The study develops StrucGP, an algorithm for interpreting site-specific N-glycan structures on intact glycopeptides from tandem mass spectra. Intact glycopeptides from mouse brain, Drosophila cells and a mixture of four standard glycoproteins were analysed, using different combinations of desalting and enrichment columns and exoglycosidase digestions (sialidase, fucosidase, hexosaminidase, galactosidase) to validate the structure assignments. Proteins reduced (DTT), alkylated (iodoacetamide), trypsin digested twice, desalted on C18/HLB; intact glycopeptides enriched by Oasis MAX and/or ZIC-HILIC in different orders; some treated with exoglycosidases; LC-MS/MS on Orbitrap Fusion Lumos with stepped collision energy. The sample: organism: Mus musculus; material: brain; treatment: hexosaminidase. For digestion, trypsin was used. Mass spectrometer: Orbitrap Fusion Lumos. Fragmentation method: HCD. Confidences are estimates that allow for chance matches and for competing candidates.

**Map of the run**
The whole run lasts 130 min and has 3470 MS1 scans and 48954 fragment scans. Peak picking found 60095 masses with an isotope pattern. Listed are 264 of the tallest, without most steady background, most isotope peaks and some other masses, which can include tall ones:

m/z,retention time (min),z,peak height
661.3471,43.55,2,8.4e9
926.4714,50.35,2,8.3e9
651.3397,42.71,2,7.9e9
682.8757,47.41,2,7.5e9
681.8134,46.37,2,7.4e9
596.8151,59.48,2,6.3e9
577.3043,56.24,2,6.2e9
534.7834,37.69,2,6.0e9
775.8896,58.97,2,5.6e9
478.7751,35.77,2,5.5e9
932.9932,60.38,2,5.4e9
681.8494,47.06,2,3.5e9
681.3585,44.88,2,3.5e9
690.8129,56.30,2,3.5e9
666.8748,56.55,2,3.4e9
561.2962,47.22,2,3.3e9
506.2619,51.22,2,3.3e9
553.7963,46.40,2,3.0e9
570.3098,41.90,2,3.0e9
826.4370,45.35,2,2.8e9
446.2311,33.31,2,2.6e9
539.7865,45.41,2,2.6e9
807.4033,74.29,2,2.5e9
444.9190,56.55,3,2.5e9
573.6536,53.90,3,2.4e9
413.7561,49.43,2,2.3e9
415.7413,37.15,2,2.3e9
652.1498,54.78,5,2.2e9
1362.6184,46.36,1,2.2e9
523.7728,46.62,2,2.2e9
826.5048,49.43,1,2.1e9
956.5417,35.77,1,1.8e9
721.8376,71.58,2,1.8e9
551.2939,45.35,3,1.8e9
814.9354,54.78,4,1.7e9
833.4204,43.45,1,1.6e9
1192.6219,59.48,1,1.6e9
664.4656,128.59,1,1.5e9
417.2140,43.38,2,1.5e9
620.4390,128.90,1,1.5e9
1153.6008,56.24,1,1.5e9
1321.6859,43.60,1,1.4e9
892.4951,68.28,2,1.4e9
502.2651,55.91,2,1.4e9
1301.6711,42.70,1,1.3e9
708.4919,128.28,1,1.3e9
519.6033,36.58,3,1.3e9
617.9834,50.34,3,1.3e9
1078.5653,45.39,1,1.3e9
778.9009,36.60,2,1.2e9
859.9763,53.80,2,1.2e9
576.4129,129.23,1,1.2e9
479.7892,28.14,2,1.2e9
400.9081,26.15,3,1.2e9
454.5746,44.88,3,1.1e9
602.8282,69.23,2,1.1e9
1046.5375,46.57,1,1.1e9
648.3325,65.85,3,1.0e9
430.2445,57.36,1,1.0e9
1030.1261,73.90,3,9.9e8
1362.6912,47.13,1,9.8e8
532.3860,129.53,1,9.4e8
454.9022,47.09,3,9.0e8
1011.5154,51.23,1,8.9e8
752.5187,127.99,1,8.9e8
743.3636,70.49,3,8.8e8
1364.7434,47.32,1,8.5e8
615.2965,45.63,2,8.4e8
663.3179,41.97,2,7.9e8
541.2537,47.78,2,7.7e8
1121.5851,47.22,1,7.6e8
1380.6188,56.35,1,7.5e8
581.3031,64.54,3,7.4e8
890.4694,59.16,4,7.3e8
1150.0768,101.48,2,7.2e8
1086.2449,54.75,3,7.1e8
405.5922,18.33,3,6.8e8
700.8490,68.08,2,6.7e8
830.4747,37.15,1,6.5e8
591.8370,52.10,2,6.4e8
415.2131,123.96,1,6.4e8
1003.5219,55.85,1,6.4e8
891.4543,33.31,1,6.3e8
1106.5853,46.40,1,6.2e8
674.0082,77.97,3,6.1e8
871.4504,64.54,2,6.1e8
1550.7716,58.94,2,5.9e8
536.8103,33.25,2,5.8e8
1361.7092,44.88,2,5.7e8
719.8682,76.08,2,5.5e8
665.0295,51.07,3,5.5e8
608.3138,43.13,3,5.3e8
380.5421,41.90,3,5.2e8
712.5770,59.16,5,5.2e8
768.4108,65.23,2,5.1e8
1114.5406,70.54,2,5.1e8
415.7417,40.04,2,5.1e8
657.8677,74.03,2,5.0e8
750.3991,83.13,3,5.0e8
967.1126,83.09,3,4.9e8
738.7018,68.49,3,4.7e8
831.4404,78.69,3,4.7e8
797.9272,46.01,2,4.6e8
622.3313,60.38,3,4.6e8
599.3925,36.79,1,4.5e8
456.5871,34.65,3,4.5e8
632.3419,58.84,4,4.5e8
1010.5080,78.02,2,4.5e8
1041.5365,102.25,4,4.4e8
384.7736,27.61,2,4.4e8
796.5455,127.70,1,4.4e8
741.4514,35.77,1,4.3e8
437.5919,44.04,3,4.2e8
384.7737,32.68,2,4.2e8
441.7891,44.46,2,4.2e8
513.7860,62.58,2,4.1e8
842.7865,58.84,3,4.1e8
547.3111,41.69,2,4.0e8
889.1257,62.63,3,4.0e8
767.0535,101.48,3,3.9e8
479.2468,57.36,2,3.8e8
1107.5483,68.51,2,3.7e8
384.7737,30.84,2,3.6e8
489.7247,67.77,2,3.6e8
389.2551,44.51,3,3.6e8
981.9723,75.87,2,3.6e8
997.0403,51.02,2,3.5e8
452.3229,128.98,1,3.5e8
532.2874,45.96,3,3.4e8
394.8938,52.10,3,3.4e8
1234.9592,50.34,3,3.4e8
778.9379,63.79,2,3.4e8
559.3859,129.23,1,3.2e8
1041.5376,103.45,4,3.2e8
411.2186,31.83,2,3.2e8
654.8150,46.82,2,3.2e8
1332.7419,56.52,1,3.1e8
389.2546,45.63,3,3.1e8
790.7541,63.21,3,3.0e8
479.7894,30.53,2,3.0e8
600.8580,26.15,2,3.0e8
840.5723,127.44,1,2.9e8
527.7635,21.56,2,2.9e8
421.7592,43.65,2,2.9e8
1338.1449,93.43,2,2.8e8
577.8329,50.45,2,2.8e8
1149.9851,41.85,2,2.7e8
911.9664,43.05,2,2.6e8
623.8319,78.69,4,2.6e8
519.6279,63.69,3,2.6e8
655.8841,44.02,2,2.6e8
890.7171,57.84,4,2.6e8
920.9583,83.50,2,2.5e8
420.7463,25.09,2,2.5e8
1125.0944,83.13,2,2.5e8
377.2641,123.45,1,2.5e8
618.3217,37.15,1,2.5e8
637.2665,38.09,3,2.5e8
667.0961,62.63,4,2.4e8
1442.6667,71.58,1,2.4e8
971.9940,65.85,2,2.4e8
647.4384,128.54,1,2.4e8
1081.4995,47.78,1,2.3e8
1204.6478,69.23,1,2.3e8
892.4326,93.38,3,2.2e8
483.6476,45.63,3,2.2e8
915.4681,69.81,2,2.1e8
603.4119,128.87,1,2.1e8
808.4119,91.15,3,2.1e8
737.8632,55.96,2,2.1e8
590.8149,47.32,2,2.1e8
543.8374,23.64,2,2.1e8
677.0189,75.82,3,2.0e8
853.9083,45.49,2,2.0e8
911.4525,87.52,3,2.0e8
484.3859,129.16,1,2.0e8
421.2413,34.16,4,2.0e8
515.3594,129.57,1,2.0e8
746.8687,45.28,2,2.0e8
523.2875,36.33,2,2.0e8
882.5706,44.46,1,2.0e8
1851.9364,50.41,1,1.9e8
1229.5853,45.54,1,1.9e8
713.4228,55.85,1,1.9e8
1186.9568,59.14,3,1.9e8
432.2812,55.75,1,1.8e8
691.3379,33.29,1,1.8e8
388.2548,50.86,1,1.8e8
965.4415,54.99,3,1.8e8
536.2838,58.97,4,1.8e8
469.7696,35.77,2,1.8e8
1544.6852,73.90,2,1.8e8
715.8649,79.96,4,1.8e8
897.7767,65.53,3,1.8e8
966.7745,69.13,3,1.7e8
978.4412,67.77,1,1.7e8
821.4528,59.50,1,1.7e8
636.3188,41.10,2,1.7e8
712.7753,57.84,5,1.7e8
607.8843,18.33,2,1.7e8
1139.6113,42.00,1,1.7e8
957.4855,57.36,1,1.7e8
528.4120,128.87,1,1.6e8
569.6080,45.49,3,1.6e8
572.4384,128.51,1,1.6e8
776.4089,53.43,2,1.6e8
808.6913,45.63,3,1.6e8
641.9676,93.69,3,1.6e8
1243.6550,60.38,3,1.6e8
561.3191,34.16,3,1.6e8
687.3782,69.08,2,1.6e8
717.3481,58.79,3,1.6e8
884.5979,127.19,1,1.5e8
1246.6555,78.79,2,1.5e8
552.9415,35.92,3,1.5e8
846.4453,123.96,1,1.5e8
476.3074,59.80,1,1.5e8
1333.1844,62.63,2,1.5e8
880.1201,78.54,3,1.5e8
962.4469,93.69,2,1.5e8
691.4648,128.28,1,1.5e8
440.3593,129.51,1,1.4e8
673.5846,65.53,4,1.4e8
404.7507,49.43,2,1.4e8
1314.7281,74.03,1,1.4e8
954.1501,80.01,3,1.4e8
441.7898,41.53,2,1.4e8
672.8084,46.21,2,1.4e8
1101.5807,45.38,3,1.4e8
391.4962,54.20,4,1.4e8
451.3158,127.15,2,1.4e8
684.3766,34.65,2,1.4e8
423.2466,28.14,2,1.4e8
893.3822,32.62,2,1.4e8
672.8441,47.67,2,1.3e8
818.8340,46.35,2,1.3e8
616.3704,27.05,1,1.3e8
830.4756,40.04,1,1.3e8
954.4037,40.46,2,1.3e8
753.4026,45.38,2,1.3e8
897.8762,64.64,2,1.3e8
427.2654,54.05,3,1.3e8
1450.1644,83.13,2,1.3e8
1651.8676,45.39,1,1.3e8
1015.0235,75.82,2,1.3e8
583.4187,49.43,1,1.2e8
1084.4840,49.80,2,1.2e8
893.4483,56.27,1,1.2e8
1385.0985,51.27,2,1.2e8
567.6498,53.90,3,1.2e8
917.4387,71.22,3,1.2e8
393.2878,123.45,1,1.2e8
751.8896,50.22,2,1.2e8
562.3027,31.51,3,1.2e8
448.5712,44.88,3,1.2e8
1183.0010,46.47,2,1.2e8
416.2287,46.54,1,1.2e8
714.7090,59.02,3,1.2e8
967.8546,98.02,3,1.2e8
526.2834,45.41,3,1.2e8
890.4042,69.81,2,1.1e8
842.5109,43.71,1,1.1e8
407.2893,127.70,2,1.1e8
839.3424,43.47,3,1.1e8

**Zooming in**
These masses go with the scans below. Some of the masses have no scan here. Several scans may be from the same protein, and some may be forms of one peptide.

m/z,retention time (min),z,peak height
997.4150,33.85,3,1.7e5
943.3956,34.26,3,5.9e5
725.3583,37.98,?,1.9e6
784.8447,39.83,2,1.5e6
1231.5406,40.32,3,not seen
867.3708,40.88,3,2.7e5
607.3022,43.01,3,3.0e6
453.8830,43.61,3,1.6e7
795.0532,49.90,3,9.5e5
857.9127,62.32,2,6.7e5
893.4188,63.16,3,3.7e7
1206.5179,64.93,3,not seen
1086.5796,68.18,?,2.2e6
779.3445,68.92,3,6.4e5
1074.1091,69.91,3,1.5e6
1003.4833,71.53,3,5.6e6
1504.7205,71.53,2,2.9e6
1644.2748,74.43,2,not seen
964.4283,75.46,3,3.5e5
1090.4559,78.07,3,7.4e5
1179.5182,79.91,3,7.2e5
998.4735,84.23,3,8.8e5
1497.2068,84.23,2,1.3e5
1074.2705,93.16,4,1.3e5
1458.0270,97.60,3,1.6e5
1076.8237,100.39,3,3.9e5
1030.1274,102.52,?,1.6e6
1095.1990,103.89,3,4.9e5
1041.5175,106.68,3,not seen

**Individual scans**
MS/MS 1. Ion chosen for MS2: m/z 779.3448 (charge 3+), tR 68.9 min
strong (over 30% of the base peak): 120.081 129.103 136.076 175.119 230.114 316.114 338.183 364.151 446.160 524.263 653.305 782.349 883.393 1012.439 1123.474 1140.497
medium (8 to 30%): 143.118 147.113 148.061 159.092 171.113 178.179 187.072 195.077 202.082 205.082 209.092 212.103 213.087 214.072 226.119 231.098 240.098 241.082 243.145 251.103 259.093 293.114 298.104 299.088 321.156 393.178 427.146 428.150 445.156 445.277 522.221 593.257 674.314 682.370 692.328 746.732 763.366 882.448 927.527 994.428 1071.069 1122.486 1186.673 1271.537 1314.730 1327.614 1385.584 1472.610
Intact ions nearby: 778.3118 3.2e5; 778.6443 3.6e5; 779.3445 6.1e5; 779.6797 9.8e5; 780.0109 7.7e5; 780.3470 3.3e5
Possible identities:
1) TQYEAVATSNMQETEEWYR (prob. 99%)
From: Glial fibrillary acidic protein (Gfap, P03995)
Assignments: 136.076 -> imm(Y), 143.118 -> int(AV-CO), 159.092 -> imm(W), 171.113 -> int(AV), 175.119 -> y1, 202.082 -> int(SN), 212.103 -> b2-H2O, 213.087 -> b2-NH3, 230.114 -> b2, 231.098 -> int(ET), 241.082 -> int(EE-H2O), 259.093 -> int(EE), 293.114 -> int(YE), 321.156 -> y2-NH3, 338.183 -> y2, 364.151 -> int(YEA), 393.178 -> b3, 522.221 -> b4, 524.263 -> y3, 593.257 -> b5, 653.305 -> y4, 674.314 -> b6-H2O, 692.328 -> b6, 763.366 -> b7, 782.349 -> y5, 883.393 -> y6, 994.428 -> y7-H2O, 1012.439 -> y7, 1122.486 -> y8-H2O, 1123.474 -> y8-NH3, 1140.497 -> y8, 1271.537 -> y9, 1385.584 -> y10, 1472.610 -> y11

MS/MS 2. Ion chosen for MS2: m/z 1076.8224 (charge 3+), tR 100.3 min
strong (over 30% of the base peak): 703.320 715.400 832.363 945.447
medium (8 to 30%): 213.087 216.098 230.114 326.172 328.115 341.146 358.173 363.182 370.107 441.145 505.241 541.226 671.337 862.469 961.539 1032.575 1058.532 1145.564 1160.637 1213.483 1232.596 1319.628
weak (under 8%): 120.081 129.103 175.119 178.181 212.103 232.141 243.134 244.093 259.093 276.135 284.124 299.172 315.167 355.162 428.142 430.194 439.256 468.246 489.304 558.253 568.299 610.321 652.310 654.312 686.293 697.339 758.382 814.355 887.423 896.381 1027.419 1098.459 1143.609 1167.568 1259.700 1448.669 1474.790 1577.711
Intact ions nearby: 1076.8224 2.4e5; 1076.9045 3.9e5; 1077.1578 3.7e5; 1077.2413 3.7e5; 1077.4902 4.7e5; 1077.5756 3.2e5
Possible identities:
1) TQQFFDEMADPDLLEESSSLLEPNEMGR (prob. 99%)
From: Isoform A1-I of V-type proton ATPase 116 kDa subunit a 1 (Atp6v0a1, Q9Z1G4-2) (or a close relative)
Assignments: 120.081 -> imm(F), 175.119 -> y1, 212.103 -> b2-H2O, 213.087 -> b2-NH3, 230.114 -> b2, 232.141 -> y2, 243.134 -> int(LE), 259.093 -> int(EE), 276.135 -> int(QF), 284.124 -> int(ADP), 326.172 -> int(PDL), 328.115 -> int(DPD), 341.146 -> b3-NH3, 358.173 -> b3, 363.182 -> y3, 439.256 -> int(PDLL), 505.241 -> b4, 568.299 -> int(PDLLE), 652.310 -> b5, 686.293 -> y6-NH3, 697.339 -> int(PDLLEE), 703.320 -> y6, 814.355 -> y7-H2O, 832.363 -> y7, 896.381 -> b7, 945.447 -> y8, 1027.419 -> b8, 1058.532 -> y9, 1098.459 -> b9, 1145.564 -> y10, 1213.483 -> b10, 1232.596 -> y11, 1319.628 -> y12, 1448.669 -> y13, 1577.711 -> y14
Likely also present: QDSNLIGPEGGVLSSTVVSQVQAVFPEGALTK (3+), giving 244.093 -> b2, 489.304 -> y5, 558.253 -> b5, 671.337 -> b6, 715.400 -> y7, 862.469 -> y8, 961.539 -> y9, 1032.575 -> y10, 1160.637 -> y11, 1167.568 -> b12, 1259.700 -> y12, 1474.790 -> y14

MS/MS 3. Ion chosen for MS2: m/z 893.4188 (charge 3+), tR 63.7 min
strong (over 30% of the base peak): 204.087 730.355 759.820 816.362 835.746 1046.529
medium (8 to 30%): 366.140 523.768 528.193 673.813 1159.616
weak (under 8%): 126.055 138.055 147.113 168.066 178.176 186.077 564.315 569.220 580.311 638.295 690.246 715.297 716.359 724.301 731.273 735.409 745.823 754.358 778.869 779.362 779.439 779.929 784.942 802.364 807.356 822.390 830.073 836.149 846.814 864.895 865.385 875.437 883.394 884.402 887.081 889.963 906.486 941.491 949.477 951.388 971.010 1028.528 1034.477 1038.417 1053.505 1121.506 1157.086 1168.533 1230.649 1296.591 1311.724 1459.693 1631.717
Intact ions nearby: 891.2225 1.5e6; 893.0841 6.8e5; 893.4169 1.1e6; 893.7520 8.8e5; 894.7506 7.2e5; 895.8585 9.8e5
Possible identities:
1) GDLAS[+79.9663]FQESSLAHYSATTAREISR selected as M+1 (prob. 30%)
Assignments: 875.437 -> y16++, 887.081 -> p-H2O+++

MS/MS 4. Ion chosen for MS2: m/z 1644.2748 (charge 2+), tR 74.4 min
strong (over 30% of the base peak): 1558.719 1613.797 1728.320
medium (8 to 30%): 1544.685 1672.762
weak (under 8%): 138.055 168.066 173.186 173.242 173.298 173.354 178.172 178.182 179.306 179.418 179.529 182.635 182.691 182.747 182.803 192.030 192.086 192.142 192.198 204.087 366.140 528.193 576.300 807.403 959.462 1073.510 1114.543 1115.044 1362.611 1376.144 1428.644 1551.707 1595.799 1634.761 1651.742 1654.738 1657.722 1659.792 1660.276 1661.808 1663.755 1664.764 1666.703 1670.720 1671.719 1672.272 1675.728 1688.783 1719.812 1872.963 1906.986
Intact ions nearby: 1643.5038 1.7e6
Possible identities:
1) FPTSTYDLSGPEGPGPFEASQSAESAVPASSSK selected as M+2 (prob. 60%)
From: Microtubule-associated protein 1A (Map1a, Q9QYR6), if the peptide is right
Assignments: 576.300 -> y6, 1634.761 -> p-NH3++, 1664.764 -> y17-H2O

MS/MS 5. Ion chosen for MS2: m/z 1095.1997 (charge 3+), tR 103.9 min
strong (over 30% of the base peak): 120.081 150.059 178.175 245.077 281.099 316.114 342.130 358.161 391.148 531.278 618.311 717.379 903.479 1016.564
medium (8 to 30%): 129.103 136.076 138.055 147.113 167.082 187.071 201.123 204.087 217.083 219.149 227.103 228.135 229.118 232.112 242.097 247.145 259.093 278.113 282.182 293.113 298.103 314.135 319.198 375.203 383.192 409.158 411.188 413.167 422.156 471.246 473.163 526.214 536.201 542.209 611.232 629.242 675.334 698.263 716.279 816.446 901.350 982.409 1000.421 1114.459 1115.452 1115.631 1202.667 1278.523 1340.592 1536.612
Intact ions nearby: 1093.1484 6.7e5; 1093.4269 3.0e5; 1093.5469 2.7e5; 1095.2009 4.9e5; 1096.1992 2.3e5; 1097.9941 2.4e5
Possible identities:
1) DELLGFTDQSFSPEDAESLSVLSVVSPDTAK (prob. 99%)
From: Microtubule-associated protein 1A (Map1a, Q9QYR6)
Assignments: 120.081 -> imm(F), 129.103 -> y1-H2O, 147.113 -> y1, 187.071 -> int(DA), 201.123 -> y2-NH3, 217.083 -> a2, 227.103 -> int(PE), 245.077 -> b2, 298.103 -> int(EDA-H2O), 314.135 -> int(SPE), 316.114 -> int(EDA), 319.198 -> y3, 342.130 -> int(PED), 358.161 -> b3, 413.167 -> int(PEDA), 471.246 -> b4, 531.278 -> y5, 542.209 -> int(PEDAE), 618.311 -> y6, 629.242 -> int(PEDAES), 675.334 -> b6, 717.379 -> y7, 816.446 -> y8, 903.479 -> y9, 1016.564 -> y10, 1115.631 -> y11, 1202.667 -> y12, 1340.592 -> b12

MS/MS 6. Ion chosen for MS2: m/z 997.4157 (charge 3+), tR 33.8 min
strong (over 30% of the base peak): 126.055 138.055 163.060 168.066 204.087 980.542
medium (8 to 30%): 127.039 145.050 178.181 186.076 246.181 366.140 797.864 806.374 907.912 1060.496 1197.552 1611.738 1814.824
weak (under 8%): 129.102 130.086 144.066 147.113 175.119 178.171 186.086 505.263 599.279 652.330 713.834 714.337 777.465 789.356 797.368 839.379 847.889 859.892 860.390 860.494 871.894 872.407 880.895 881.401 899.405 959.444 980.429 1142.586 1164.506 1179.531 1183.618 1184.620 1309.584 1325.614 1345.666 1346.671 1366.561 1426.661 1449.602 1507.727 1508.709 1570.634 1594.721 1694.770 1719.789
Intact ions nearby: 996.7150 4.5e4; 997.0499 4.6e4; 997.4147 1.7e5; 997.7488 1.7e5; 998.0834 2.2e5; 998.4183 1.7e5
Possible identities:
1) N[+1378.4757]ATQHTSGYFGSDVK (prob. 90%)
From: Cadherin EGF LAG seven-pass G-type receptor 2 (Celsr2, Q9R0M0)
Assignments: 129.102 -> y1-H2O, 130.086 -> y1-NH3, 138.055 -> oxonium HexNAc fragment, 144.066 -> oxonium HexNAc fragment, 147.113 -> y1, 168.066 -> oxonium HexNAc-2H2O, 186.076 -> oxonium HexNAc-H2O, 186.086 -> b2, 204.087 -> oxonium HexNAc, 246.181 -> y2, 366.140 -> oxonium HexHexNAc, 505.263 -> y5, 599.279 -> y11++, 652.330 -> y6, 713.834 -> y13++, 714.337 -> y13++ 13C, 806.374 -> Y0++, 872.407 -> y8, 907.912 -> Y1++, 959.444 -> y9, 1060.496 -> y10, 1164.506 -> b11, 1197.552 -> y11, 1325.614 -> y12, 1366.561 -> b13, 1426.661 -> y13, 1611.738 -> Y0, 1814.824 -> Y1

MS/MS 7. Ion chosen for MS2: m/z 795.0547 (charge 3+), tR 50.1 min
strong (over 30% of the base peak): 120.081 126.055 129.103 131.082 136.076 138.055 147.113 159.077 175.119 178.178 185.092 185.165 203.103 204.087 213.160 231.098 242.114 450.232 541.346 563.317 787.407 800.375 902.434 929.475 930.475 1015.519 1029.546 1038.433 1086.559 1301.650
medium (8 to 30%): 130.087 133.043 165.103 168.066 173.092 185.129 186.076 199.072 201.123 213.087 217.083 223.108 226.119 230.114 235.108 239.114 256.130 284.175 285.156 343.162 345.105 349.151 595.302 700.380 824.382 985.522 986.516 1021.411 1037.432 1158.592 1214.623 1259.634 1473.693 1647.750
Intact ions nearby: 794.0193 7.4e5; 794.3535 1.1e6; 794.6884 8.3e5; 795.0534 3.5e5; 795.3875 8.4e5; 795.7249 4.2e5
Possible identities:
1) LVTTASYSSGDSQAIDSHISTSR (prob. 99%)
From: SUN domain-containing protein 1 (Sun1, Q9D666)
Assignments: 136.076 -> imm(Y), 175.119 -> y1, 185.165 -> a2, 213.160 -> b2, 450.232 -> y4, 563.317 -> y5, 700.380 -> y6, 787.407 -> y7, 824.382 -> y16++, 902.434 -> y8, 1015.519 -> y9, 1086.559 -> y10, 1214.623 -> y11, 1301.650 -> y12, 1473.693 -> y14, 1647.750 -> y16

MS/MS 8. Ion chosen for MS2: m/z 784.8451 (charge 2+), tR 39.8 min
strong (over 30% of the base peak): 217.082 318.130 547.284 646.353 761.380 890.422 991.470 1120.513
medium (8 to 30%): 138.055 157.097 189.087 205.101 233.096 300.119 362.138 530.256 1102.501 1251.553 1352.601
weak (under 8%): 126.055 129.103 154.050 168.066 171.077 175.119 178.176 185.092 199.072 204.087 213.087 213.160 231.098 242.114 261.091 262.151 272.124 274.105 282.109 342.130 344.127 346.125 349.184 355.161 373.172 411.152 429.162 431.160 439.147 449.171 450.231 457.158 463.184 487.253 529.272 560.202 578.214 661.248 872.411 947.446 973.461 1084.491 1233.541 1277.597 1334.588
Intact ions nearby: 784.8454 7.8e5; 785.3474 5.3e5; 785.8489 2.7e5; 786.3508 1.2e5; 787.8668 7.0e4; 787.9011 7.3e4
Possible identities:
1) SETMETEDVPTSSR (prob. 99%)
From: Transferrin receptor protein 1 (Tfrc, Q62351)
Assignments: 175.119 -> y1, 189.087 -> a2, 199.072 -> b2-H2O, 205.101 -> int(TM-CO), 213.087 -> int(ET-H2O), 217.082 -> b2, 231.098 -> int(ET), 233.096 -> int(TM), 261.091 -> int(ME), 262.151 -> y2, 300.119 -> b3-H2O, 318.130 -> b3, 344.127 -> int(ETM-H2O), 346.125 -> int(TED), 349.184 -> y3, 362.138 -> int(ETM), 373.172 -> int(PTSS), 431.160 -> b4-H2O, 449.171 -> b4, 450.231 -> y4, 463.184 -> int(TMET), 529.272 -> y5-H2O, 530.256 -> y5-NH3, 547.284 -> y5, 560.202 -> b5-H2O, 578.214 -> b5, 646.353 -> y6, 661.248 -> b6-H2O, 761.380 -> y7, 872.411 -> y8-H2O, 890.422 -> y8, 973.461 -> y9-H2O, 991.470 -> y9, 1102.501 -> y10-H2O, 1120.513 -> y10, 1233.541 -> y11-H2O, 1251.553 -> y11, 1334.588 -> y12-H2O, 1352.601 -> y12

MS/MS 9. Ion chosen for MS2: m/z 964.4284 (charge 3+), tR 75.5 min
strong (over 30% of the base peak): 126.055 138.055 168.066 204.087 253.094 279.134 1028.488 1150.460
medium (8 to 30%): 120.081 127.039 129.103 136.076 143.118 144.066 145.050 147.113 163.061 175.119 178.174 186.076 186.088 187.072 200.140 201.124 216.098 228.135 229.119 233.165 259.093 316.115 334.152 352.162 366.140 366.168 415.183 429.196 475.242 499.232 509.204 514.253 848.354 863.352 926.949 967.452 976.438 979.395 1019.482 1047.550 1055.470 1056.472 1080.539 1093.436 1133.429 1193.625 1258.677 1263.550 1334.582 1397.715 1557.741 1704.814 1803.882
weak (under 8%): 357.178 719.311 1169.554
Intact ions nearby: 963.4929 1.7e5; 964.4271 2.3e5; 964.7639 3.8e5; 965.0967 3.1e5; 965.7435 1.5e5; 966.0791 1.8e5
Possible identities:
1) HDVFC[+57.0215]GFLLC[+57.0215]TNLTR, glycosylated (about 1038 Da of glycan, composition uncertain) (prob. 90%)
From: Disintegrin and metalloproteinase domain-containing protein 23 (Adam23, Q9R1V7)
Assignments: 120.081 -> imm(F), 138.055 -> oxonium HexNAc fragment, 144.066 -> oxonium HexNAc fragment, 168.066 -> oxonium HexNAc-2H2O, 175.119 -> y1, 186.076 -> oxonium HexNAc-H2O, 200.140 -> int(NL-CO), 204.087 -> oxonium HexNAc, 216.098 -> int(TN), 228.135 -> int(NL), 253.094 -> b2, 334.152 -> b3-H2O, 352.162 -> b3, 366.140 -> oxonium HexHexNAc, 499.232 -> b4, 863.352 -> b7, 926.949 -> Y0++, 976.438 -> b8, 1028.488 -> Y1++

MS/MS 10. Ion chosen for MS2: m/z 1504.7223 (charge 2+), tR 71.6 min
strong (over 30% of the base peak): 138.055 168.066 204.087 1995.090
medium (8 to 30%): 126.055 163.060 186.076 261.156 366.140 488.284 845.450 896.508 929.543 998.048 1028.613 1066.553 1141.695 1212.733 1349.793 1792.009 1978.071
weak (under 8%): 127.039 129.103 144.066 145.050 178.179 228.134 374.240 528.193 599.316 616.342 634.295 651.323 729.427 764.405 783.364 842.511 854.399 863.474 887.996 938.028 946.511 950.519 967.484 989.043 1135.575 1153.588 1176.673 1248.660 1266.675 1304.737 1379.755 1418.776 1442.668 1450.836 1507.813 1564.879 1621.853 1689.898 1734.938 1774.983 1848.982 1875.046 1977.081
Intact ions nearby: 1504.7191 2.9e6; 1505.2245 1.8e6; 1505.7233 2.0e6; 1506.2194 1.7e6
Possible identities:
1) IN[+1216.4229]NTHALVSLLQNLNK (prob. 90%)
From: Cadherin-13 (Cdh13, Q9WTR5)
Assignments: 129.103 -> y1-H2O, 138.055 -> oxonium HexNAc fragment, 144.066 -> oxonium HexNAc fragment, 168.066 -> oxonium HexNAc-2H2O, 186.076 -> oxonium HexNAc-H2O, 204.087 -> oxonium HexNAc, 228.134 -> b2, 261.156 -> y2, 366.140 -> oxonium HexHexNAc, 374.240 -> y3, 488.284 -> y4, 528.193 -> oxonium Hex2HexNAc, 599.316 -> y5-NH3, 616.342 -> y5, 634.295 -> b6-NH3, 651.323 -> b6, 729.427 -> y6, 764.405 -> b7, 842.511 -> y7, 863.474 -> b8, 896.508 -> Y0++, 929.543 -> y8, 998.048 -> Y1++, 1028.613 -> y9, 1141.695 -> y10, 1176.673 -> b11, 1212.733 -> y11, 1304.737 -> b12, 1349.793 -> y12, 1418.776 -> b13, 1450.836 -> y13, 1564.879 -> y14, 1792.009 -> Y0, 1995.090 -> Y1

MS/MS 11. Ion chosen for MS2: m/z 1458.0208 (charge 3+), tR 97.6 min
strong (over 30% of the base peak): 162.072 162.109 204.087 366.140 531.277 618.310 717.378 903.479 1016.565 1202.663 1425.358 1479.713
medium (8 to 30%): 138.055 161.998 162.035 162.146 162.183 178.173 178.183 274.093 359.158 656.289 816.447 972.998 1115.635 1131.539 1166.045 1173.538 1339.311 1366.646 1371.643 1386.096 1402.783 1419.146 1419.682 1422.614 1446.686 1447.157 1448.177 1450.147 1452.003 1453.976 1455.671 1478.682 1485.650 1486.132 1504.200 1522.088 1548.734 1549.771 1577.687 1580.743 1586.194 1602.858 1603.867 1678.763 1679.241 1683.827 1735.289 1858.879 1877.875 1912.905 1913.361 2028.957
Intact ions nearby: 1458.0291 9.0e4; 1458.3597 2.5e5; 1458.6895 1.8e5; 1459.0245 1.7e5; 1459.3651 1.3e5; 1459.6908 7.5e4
Compared with scan 5, this peptide measures about 1088.46 Da heavier. Recurring here: that scan's y5, y6, y7, y8, y9, y10, y11 and y12.
Possible identities:
1) TQEPAEPQKDELLGFTDQSFS[+79.9663]PEDAESLSVLSVVSPDTAK (prob. 75%)
2) TQEPAEPQKDELLGFTDQS[+79.9663]FSPEDAESLSVLSVVSPDTAK (prob. 10%)
From: Microtubule-associated protein 1A (Map1a, Q9QYR6)
Assignments for the leading candidate: 359.158 -> b3, 531.277 -> y5, 618.310 -> y6, 656.289 -> b6, 717.378 -> y7, 816.447 -> y8, 903.479 -> y9, 1016.565 -> y10, 1115.635 -> y11, 1131.539 -> b20++, 1166.045 -> b21-H3PO4++, 1202.663 -> y12, 1366.646 -> b12, 1402.783 -> y14, 1425.358 -> p-H3PO4+++, 1447.157 -> y27++, 1452.003 -> p-H2O+++, 1485.650 -> b26++, 1602.858 -> y16, 1603.867 -> y16 13C, 1683.827 -> b15, 1735.289 -> b31++, 1858.879 -> y34++, 1877.875 -> b34++, 2028.957 -> b38-H3PO4++

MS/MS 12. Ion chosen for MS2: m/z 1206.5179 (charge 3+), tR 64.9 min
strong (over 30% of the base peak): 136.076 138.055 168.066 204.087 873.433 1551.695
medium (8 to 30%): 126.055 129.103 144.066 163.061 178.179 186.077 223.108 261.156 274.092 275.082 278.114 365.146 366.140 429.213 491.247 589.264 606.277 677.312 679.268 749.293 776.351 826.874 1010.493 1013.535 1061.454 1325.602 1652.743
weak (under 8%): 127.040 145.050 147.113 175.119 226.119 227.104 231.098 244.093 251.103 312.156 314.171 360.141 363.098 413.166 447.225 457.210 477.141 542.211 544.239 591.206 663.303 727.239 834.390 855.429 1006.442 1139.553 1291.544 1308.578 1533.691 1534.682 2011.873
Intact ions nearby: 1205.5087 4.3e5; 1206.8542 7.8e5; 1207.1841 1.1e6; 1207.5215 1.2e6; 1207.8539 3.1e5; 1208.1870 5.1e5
Possible identities:
1) SHESEAHLGHC[+57.0215]GRM[+15.9949]TAGELSRVDGESLC[+57.0215]DDC[+57.0215]K selected as M+1 (prob. 35%)
From: SUN domain-containing protein 1 (Sun1, Q9D666), if the peptide is right
Assignments: 129.103 -> y1-H2O, 147.113 -> y1, 542.211 -> y9++, 591.206 -> y10-NH3++, 1006.442 -> y18++, 2011.873 -> y18

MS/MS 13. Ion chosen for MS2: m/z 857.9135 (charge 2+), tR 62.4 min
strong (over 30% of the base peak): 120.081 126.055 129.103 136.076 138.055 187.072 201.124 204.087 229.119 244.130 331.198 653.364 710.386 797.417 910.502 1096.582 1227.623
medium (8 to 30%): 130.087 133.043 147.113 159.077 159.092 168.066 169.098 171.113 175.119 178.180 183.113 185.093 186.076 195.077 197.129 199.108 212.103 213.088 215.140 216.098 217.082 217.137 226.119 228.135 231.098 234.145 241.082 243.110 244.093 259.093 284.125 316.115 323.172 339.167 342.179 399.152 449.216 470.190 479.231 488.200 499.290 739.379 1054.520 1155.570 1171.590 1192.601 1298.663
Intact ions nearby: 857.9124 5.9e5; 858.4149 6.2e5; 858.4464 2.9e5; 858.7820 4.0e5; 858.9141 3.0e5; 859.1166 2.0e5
Possible identities:
1) GEETAMWISGPGPAPSK (prob. 99%)
From: cAMP and cAMP-inhibited cGMP 3',5'-cyclic phosphodiesterase 10A (Pde10a, Q8CA95)
Assignments: 129.103 -> y1-H2O, 130.087 -> y1-NH3, 147.113 -> y1, 159.077 -> a2, 159.092 -> imm(W), 169.098 -> int(PA), 183.113 -> int(IS-H2O), 185.093 -> int(PS), 187.072 -> b2, 201.124 -> int(IS), 212.103 -> int(GPG), 213.088 -> int(ET-H2O), 226.119 -> int(GPA), 231.098 -> int(ET), 234.145 -> y2, 241.082 -> int(EE-H2O), 259.093 -> int(EE), 316.115 -> b3, 323.172 -> int(PGPA), 331.198 -> y3, 399.152 -> b4-H2O, 470.190 -> b5-H2O, 488.200 -> b5, 499.290 -> y5, 653.364 -> y7, 710.386 -> y8, 797.417 -> y9, 910.502 -> y10, 1096.582 -> y11, 1227.623 -> y12, 1298.663 -> y13

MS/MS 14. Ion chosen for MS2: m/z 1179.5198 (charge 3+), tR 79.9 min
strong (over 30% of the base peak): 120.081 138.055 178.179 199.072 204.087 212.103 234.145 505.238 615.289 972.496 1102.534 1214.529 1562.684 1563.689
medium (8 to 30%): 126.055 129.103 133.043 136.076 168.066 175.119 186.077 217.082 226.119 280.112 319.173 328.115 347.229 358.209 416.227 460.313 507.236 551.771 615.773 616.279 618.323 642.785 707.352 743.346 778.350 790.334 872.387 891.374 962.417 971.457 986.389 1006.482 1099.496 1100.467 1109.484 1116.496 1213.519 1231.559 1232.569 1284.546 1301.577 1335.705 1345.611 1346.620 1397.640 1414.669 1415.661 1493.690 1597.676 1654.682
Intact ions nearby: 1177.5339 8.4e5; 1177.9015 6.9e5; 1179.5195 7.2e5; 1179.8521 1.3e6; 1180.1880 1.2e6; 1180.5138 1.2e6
Possible identities:
1) GC[+57.0215]TTLAGTGDASDASSSFAESAFNEPGGLC[+57.0215]IGESGR (prob. 60%)
From: NHL repeat-containing protein 2 (Nhlrc2, Q8BZW8), if the peptide is right
Assignments: 120.081 -> imm(F), 133.043 -> imm(C(cam)), 175.119 -> y1, 212.103 -> int(PGG), 319.173 -> y3, 505.238 -> y5, 551.771 -> y11++, 618.323 -> y6, 778.350 -> y7, 1102.534 -> y11, 1345.611 -> y13, 1346.620 -> y13 13C

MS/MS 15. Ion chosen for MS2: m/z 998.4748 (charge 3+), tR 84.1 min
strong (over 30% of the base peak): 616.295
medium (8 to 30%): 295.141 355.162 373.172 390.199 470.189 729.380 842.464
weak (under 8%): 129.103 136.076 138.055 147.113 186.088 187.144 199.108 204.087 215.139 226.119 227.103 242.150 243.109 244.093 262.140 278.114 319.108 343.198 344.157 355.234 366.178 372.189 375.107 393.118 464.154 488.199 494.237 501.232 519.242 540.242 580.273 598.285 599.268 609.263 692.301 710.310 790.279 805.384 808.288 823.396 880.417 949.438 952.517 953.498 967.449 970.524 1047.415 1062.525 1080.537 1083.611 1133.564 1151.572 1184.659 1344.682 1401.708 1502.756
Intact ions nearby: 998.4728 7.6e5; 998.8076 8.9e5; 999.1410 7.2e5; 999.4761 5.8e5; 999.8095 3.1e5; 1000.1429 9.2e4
Possible identities:
1) S[+79.9663]PQAQDTLGSLAGGQTGC[+57.0215]TIQLLPEQDK (prob. 90%)
From: Microtubule-associated protein 1A (Map1a, Q9QYR6)
Assignments: 129.103 -> y1-H2O, 147.113 -> y1, 186.088 -> int(GQ), 187.144 -> int(TL-CO), 199.108 -> int(PE-CO), 215.139 -> int(TL), 226.119 -> int(PQ), 227.103 -> int(PE), 242.150 -> int(IQ), 243.109 -> int(GGQ), 244.093 -> int(QD), 262.140 -> y2, 295.141 -> b3-H3PO4, 319.108 -> int(TGC[+57.0215]), 343.198 -> int(TIQ), 344.157 -> int(GGQT), 355.162 -> int(PEQ), 355.234 -> int(IQL), 366.178 -> b4-H3PO4, 372.189 -> y3-H2O, 373.172 -> y3-NH3, 375.107 -> b3-H2O, 390.199 -> y3, 393.118 -> b3, 464.154 -> b4, 470.189 -> int(PEQD), 494.237 -> b5-H3PO4, 501.232 -> y4-H2O, 519.242 -> y4, 540.242 -> int(PQAQD), 598.285 -> y5-H2O, 599.268 -> y5-NH3, 609.263 -> b6-H3PO4, 616.295 -> y5, 710.310 -> b7-H3PO4, 729.380 -> y6, 790.279 -> b7-H2O, 808.288 -> b7, 823.396 -> b8-H3PO4, 842.464 -> y7, 880.417 -> b9-H3PO4, 952.517 -> y8-H2O, 953.498 -> y8-NH3, 967.449 -> b10-H3PO4, 970.524 -> y8, 1047.415 -> b10-H2O, 1080.537 -> b11-H3PO4, 1083.611 -> y9, 1151.572 -> b12-H3PO4, 1184.659 -> y10, 1344.682 -> y11, 1401.708 -> y12, 1502.756 -> y13

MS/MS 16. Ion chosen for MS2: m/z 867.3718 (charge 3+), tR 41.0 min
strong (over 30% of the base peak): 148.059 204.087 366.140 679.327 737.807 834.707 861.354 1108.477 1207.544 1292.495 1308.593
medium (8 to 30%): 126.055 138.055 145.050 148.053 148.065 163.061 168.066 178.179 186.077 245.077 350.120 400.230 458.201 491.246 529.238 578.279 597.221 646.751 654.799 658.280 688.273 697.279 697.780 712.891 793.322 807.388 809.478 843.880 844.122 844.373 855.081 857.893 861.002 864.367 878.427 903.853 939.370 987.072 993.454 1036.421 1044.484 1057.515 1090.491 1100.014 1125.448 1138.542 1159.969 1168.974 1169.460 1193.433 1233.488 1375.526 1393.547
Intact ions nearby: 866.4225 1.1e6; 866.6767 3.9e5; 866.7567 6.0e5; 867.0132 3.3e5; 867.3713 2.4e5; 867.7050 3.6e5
Possible identities:
1) NSAGQAEC[+57.0215]SC[+57.0215]QVTVDDAQTSENTK (prob. 99%)
From: Myosin light chain kinase, smooth muscle (Mylk, Q6PDN3)
Assignments: 458.201 -> b5, 491.246 -> y4, 529.238 -> b6, 578.279 -> y5, 654.799 -> y12++, 658.280 -> b7, 679.327 -> y6, 807.388 -> y7, 861.354 -> p-H2O+++, 878.427 -> y8, 993.454 -> y9, 1036.421 -> y18++, 1108.477 -> y10, 1193.433 -> b11, 1207.544 -> y11, 1292.495 -> b12, 1308.593 -> y12, 1375.526 -> b13-H2O, 1393.547 -> b13

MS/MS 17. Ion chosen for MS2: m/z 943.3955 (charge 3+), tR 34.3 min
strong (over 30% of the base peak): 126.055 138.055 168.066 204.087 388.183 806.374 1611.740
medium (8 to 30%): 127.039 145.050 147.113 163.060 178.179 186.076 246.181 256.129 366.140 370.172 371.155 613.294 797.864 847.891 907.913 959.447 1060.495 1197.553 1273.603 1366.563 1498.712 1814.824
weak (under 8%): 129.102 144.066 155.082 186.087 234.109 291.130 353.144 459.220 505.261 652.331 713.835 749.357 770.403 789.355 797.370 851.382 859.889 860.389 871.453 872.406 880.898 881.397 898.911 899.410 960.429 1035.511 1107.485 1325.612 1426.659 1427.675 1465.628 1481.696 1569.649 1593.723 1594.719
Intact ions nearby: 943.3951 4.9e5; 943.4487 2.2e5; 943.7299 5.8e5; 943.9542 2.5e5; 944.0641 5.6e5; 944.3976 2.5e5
Possible identities:
1) N[+1216.4229]ATQHTSGYFGSDVK (prob. 90%)
From: Cadherin EGF LAG seven-pass G-type receptor 2 (Celsr2, Q9R0M0)
Assignments: 129.102 -> y1-H2O, 138.055 -> oxonium HexNAc fragment, 144.066 -> oxonium HexNAc fragment, 147.113 -> y1, 168.066 -> oxonium HexNAc-2H2O, 186.076 -> oxonium HexNAc-H2O, 186.087 -> b2, 204.087 -> oxonium HexNAc, 246.181 -> y2, 366.140 -> oxonium HexHexNAc, 505.261 -> y5, 652.331 -> y6, 713.835 -> y13++, 749.357 -> y14++, 806.374 -> Y0++, 907.913 -> Y1++, 959.447 -> y9, 1060.495 -> y10, 1107.485 -> b10, 1197.553 -> y11, 1325.612 -> y12, 1366.563 -> b13, 1426.659 -> y13, 1427.675 -> y13 13C, 1465.628 -> b14, 1611.740 -> Y0, 1814.824 -> Y1

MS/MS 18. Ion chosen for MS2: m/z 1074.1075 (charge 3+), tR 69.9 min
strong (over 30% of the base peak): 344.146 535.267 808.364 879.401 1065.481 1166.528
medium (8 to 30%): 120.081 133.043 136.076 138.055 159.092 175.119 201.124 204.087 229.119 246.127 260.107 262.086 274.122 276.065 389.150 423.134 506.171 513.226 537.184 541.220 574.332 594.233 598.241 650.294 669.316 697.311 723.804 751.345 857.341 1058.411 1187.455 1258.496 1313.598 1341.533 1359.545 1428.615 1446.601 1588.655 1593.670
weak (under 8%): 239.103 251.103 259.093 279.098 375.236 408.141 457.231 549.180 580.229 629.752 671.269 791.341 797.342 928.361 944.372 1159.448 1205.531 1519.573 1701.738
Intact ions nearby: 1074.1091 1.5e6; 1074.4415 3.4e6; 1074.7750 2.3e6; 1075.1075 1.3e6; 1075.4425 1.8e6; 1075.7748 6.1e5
Possible identities:
1) VC[+57.0215]SGHGVC[+57.0215]SNEATC[+57.0215]IC[+57.0215]DFTWAGTDC[+57.0215]SIR (prob. 99%)
From: Disintegrin and metalloproteinase domain-containing protein 23 (Adam23, Q9R1V7)
Assignments: 120.081 -> imm(F), 133.043 -> imm(C(cam)), 159.092 -> imm(W), 175.119 -> y1, 201.124 -> int(SI), 246.127 -> int(C[+57.0215]I-CO), 260.107 -> b2, 262.086 -> int(TC[+57.0215]), 274.122 -> int(C[+57.0215]I), 276.065 -> int(C[+57.0215]D), 375.236 -> y3, 389.150 -> int(IC[+57.0215]D), 423.134 -> int(C[+57.0215]DF), 513.226 -> a5, 535.267 -> y4, 541.220 -> b5, 549.180 -> int(C[+57.0215]IC[+57.0215]D), 580.229 -> b6-H2O, 594.233 -> b11++, 598.241 -> b6, 629.752 -> b12++, 650.294 -> y5, 669.316 -> a7, 671.269 -> b13-H2O++, 697.311 -> b7, 751.345 -> y6, 791.341 -> y7-NH3, 808.364 -> y7, 857.341 -> b8, 879.401 -> y8, 944.372 -> b9, 1058.411 -> b10, 1065.481 -> y9, 1166.528 -> y10, 1187.455 -> b11, 1258.496 -> b12, 1313.598 -> y11, 1341.533 -> b13-H2O, 1359.545 -> b13, 1428.615 -> y12, 1519.573 -> b14, 1588.655 -> y13, 1701.738 -> y14

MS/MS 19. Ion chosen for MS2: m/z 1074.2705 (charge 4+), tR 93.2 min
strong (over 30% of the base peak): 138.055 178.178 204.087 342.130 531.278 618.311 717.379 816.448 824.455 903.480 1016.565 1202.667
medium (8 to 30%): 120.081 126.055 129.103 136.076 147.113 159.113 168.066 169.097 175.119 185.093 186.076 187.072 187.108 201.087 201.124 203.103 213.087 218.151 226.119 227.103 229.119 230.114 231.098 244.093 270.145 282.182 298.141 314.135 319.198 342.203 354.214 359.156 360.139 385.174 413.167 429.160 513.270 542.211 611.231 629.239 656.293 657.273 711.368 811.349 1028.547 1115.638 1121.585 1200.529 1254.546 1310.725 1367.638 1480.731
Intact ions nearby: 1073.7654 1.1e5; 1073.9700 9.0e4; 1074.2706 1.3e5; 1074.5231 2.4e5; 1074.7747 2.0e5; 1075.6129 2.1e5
Possible identities:
1) TQ[+0.9840]EPAEPQKDELLGFTDQSFSPEDAESLSVLSVVSPDTAK selected as M+1 (prob. 85%)
From: Microtubule-associated protein 1A (Map1a, Q9QYR6)
Assignments: 120.081 -> imm(F), 129.103 -> y1-H2O, 147.113 -> y1, 159.113 -> int(SV-CO), 169.097 -> int(PA), 185.093 -> int(SP), 187.072 -> int(DA), 187.108 -> int(SV), 201.087 -> int(AE), 201.124 -> y2-NH3, 203.103 -> a2, 213.087 -> b2-H2O, 218.151 -> y2, 226.119 -> int(PQ), 227.103 -> int(EP), 231.098 -> b2, 244.093 -> int(DQ), 298.141 -> int(EPA), 314.135 -> int(SPE), 319.198 -> y3, 342.130 -> b3-H2O, 354.214 -> int(PQK), 360.139 -> b3, 385.174 -> int(PDTA), 413.167 -> int(PEDA), 429.160 -> int(SPED), 513.270 -> y5-H2O, 531.278 -> y5, 542.211 -> int(PEDAE), 618.311 -> y6, 629.239 -> int(PEDAES), 657.273 -> b6, 711.368 -> int(PQKDEL), 717.379 -> y7, 816.448 -> y8, 903.480 -> y9, 1016.565 -> y10, 1115.638 -> y11, 1202.667 -> y12, 1254.546 -> b11, 1367.638 -> b12, 1480.731 -> b13

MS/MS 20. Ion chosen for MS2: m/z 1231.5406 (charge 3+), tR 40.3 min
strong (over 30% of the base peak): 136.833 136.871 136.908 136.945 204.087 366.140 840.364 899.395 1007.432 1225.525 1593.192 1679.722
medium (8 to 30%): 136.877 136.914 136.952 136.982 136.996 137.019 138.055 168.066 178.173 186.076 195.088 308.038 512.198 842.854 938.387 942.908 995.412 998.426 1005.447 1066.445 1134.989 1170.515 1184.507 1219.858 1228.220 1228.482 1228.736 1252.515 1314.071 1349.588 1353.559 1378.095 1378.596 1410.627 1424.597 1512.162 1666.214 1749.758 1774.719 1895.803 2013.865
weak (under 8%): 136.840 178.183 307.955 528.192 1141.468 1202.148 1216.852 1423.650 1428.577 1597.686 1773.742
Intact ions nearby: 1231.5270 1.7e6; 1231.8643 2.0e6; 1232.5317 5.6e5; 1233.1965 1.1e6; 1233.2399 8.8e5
Possible identities:
1) GHTGFSSNSEHGTEAGQISEPGTATGEAGPSC[+57.0215]SSASDK (prob. 90%)
From: Protein phosphatase 1G (Ppm1g, Q61074)
Assignments: 195.088 -> b2, 840.364 -> y18++, 842.854 -> b17++, 899.395 -> b18++, 938.387 -> y9, 942.908 -> b19++, 995.412 -> y10, 998.426 -> b20-H2O++, 1007.432 -> b20++, 1066.445 -> y11, 1134.989 -> b23++, 1141.468 -> b11, 1170.515 -> b24++, 1225.525 -> p-H2O+++, 1252.515 -> y13, 1314.071 -> b27++, 1349.588 -> b28++, 1353.559 -> y14, 1378.095 -> b29++, 1378.596 -> b29++ 13C, 1424.597 -> y15, 1428.577 -> b14, 1679.722 -> y18, 1749.758 -> y36++, 1773.742 -> b37++, 1895.803 -> y20, 2013.865 -> b20

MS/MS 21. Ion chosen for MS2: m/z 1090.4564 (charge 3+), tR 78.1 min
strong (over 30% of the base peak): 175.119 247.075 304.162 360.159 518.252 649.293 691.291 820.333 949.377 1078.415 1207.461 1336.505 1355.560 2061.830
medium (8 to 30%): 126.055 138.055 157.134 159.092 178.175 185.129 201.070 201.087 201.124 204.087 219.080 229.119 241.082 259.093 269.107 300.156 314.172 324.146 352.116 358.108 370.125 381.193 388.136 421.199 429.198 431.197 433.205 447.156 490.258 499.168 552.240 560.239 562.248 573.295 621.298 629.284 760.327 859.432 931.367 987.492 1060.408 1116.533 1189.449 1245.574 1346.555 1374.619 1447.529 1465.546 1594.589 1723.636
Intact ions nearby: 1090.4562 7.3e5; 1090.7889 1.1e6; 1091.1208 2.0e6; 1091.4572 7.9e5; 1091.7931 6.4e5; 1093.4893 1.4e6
Possible identities:
1) MDLAEPPWHMPLQEEEEEEEEEEEER (prob. 99%)
From: Podocalyxin-like protein 2 (Podxl2, Q8CAE9)
Assignments: 157.134 -> int(LA-CO), 159.092 -> imm(W), 175.119 -> y1, 185.129 -> int(LA), 201.087 -> int(AE), 201.124 -> int(DL-CO), 219.080 -> a2, 229.119 -> int(DL), 241.082 -> int(EE-H2O), 247.075 -> b2, 259.093 -> int(EE), 269.107 -> int(HM), 300.156 -> int(DLA), 304.162 -> y2, 314.172 -> int(LAE), 324.146 -> int(WH), 360.159 -> b3, 370.125 -> int(EEE-H2O), 381.193 -> int(PPW), 388.136 -> int(EEE), 421.199 -> int(PWH), 429.198 -> int(DLAE), 431.197 -> b4, 433.205 -> y3, 518.252 -> int(PPWH), 552.240 -> int(PWHM), 560.239 -> b5, 562.248 -> y4, 649.293 -> int(PPWHM), 691.291 -> y5, 820.333 -> y6, 931.367 -> y7-H2O, 949.377 -> y7, 1060.408 -> y8-H2O, 1078.415 -> y8, 1189.449 -> y9-H2O, 1207.461 -> y9, 1336.505 -> y10, 1346.555 -> y21-H2O++, 1355.560 -> y21++, 1447.529 -> y11-H2O, 1465.546 -> y11, 1594.589 -> y12, 1723.636 -> y13, 2061.830 -> y16

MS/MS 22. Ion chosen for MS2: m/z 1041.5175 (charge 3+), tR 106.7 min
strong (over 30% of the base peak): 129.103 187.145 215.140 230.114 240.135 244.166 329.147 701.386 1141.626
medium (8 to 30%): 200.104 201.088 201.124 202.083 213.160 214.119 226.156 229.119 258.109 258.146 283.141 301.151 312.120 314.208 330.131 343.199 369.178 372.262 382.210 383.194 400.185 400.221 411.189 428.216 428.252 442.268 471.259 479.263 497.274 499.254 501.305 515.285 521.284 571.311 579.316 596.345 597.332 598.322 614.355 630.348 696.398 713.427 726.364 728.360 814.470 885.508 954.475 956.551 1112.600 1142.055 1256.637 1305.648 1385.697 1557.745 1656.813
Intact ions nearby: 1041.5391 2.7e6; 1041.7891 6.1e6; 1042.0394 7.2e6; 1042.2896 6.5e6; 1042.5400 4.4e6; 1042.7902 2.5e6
Possible identities:
1) APISLSQDPSPPLN[+0.9840]GSTTSC[+57.0215]GPDRRTPSPK selected as M+1 (prob. 50%)
2) APISLSQ[+0.9840]DPSPPLNGSTTSC[+57.0215]GPDRRTPSPK selected as M+1 (prob. 5%)
From: Microtubule-associated protein 1A (Map1a, Q9QYR6), if the peptide is right
Assignments for the leading candidate: 129.103 -> y1-H2O, 226.156 -> y2-H2O, 244.166 -> y2, 343.199 -> y6++, 428.252 -> y4

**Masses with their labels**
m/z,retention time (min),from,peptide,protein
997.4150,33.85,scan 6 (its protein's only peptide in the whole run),N[+1378.4757]ATQHTSGYFGSDVK,Celsr2 (rests on one peptide)
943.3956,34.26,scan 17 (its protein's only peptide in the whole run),N[+1216.4229]ATQHTSGYFGSDVK,Celsr2 (rests on one peptide)
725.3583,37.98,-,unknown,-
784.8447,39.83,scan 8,SETMETEDVPTSSR,Tfrc
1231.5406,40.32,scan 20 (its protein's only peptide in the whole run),GHTGFSSNSEHGTEAGQISEPGTATGEAGPSC[+57.0215]SSASDK,Ppm1g (rests on one peptide)
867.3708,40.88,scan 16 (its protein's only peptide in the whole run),NSAGQAEC[+57.0215]SC[+57.0215]QVTVDDAQTSENTK,Mylk (rests on one peptide)
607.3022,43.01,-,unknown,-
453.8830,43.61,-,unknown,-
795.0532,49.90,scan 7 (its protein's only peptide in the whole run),LVTTASYSSGDSQAIDSHISTSR,Sun1 (rests on one peptide)
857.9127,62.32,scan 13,GEETAMWISGPGPAPSK,Pde10a
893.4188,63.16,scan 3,GDLAS[+79.9663]FQESSLAHYSATTAREISR selected as M+1 (only a guess),-
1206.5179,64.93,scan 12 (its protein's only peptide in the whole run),SHESEAHLGHC[+57.0215]GRM[+15.9949]TAGELSRVDGESLC[+57.0215]DDC[+57.0215]K selected as M+1 (only a guess),"Sun1, if the peptide is right (rests on one peptide)"
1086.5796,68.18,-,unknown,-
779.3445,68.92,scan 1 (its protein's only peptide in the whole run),TQYEAVATSNMQETEEWYR,Gfap (rests on one peptide)
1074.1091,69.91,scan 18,VC[+57.0215]SGHGVC[+57.0215]SNEATC[+57.0215]IC[+57.0215]DFTWAGTDC[+57.0215]SIR,Adam23
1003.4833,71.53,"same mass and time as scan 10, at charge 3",IN[+1216.4229]NTHALVSLLQNLNK,Cdh13
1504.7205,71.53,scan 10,IN[+1216.4229]NTHALVSLLQNLNK,Cdh13
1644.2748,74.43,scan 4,FPTSTYDLSGPEGPGPFEASQSAESAVPASSSK selected as M+2 (uncertain),"Map1a, if the peptide is right"
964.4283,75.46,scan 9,"HDVFC[+57.0215]GFLLC[+57.0215]TNLTR, glycosylated (about 1038 Da of glycan, composition uncertain)",Adam23
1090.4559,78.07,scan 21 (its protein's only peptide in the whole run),MDLAEPPWHMPLQEEEEEEEEEEEER,Podxl2 (rests on one peptide)
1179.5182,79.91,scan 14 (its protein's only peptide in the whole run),GC[+57.0215]TTLAGTGDASDASSSFAESAFNEPGGLC[+57.0215]IGESGR (uncertain),"Nhlrc2, if the peptide is right (rests on one peptide)"
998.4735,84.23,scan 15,S[+79.9663]PQAQDTLGSLAGGQTGC[+57.0215]TIQLLPEQDK,Map1a
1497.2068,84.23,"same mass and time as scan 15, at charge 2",S[+79.9663]PQAQDTLGSLAGGQTGC[+57.0215]TIQLLPEQDK,Map1a
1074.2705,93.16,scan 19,TQ[+0.9840]EPAEPQKDELLGFTDQSFSPEDAESLSVLSVVSPDTAK selected as M+1,Map1a
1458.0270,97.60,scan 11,TQEPAEPQKDELLGFTDQSFS[+79.9663]PEDAESLSVLSVVSPDTAK (site uncertain),Map1a
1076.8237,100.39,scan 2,TQQFFDEMADPDLLEESSSLLEPNEMGR,Atp6v0a1 (or a close relative)
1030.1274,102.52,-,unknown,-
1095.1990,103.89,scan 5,DELLGFTDQSFSPEDAESLSVLSVVSPDTAK,Map1a
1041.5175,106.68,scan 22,APISLSQDPSPPLN[+0.9840]GSTTSC[+57.0215]GPDRRTPSPK selected as M+1 (uncertain),"Map1a, if the peptide is right"

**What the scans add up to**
- Scans 5, 11, 15 and 19: 3 peptides of Microtubule-associated protein 1A (Map1a, Q9QYR6). These scans cover residues 1062-1089 and 1113-1152 of its 2776 residues. Scans 4 and 22 may belong here too.
- Scans 9 and 18: 2 peptides of Disintegrin and metalloproteinase domain-containing protein 23 (Adam23, Q9R1V7). These scans cover residues 650-664 and 741-768 of its 829 residues.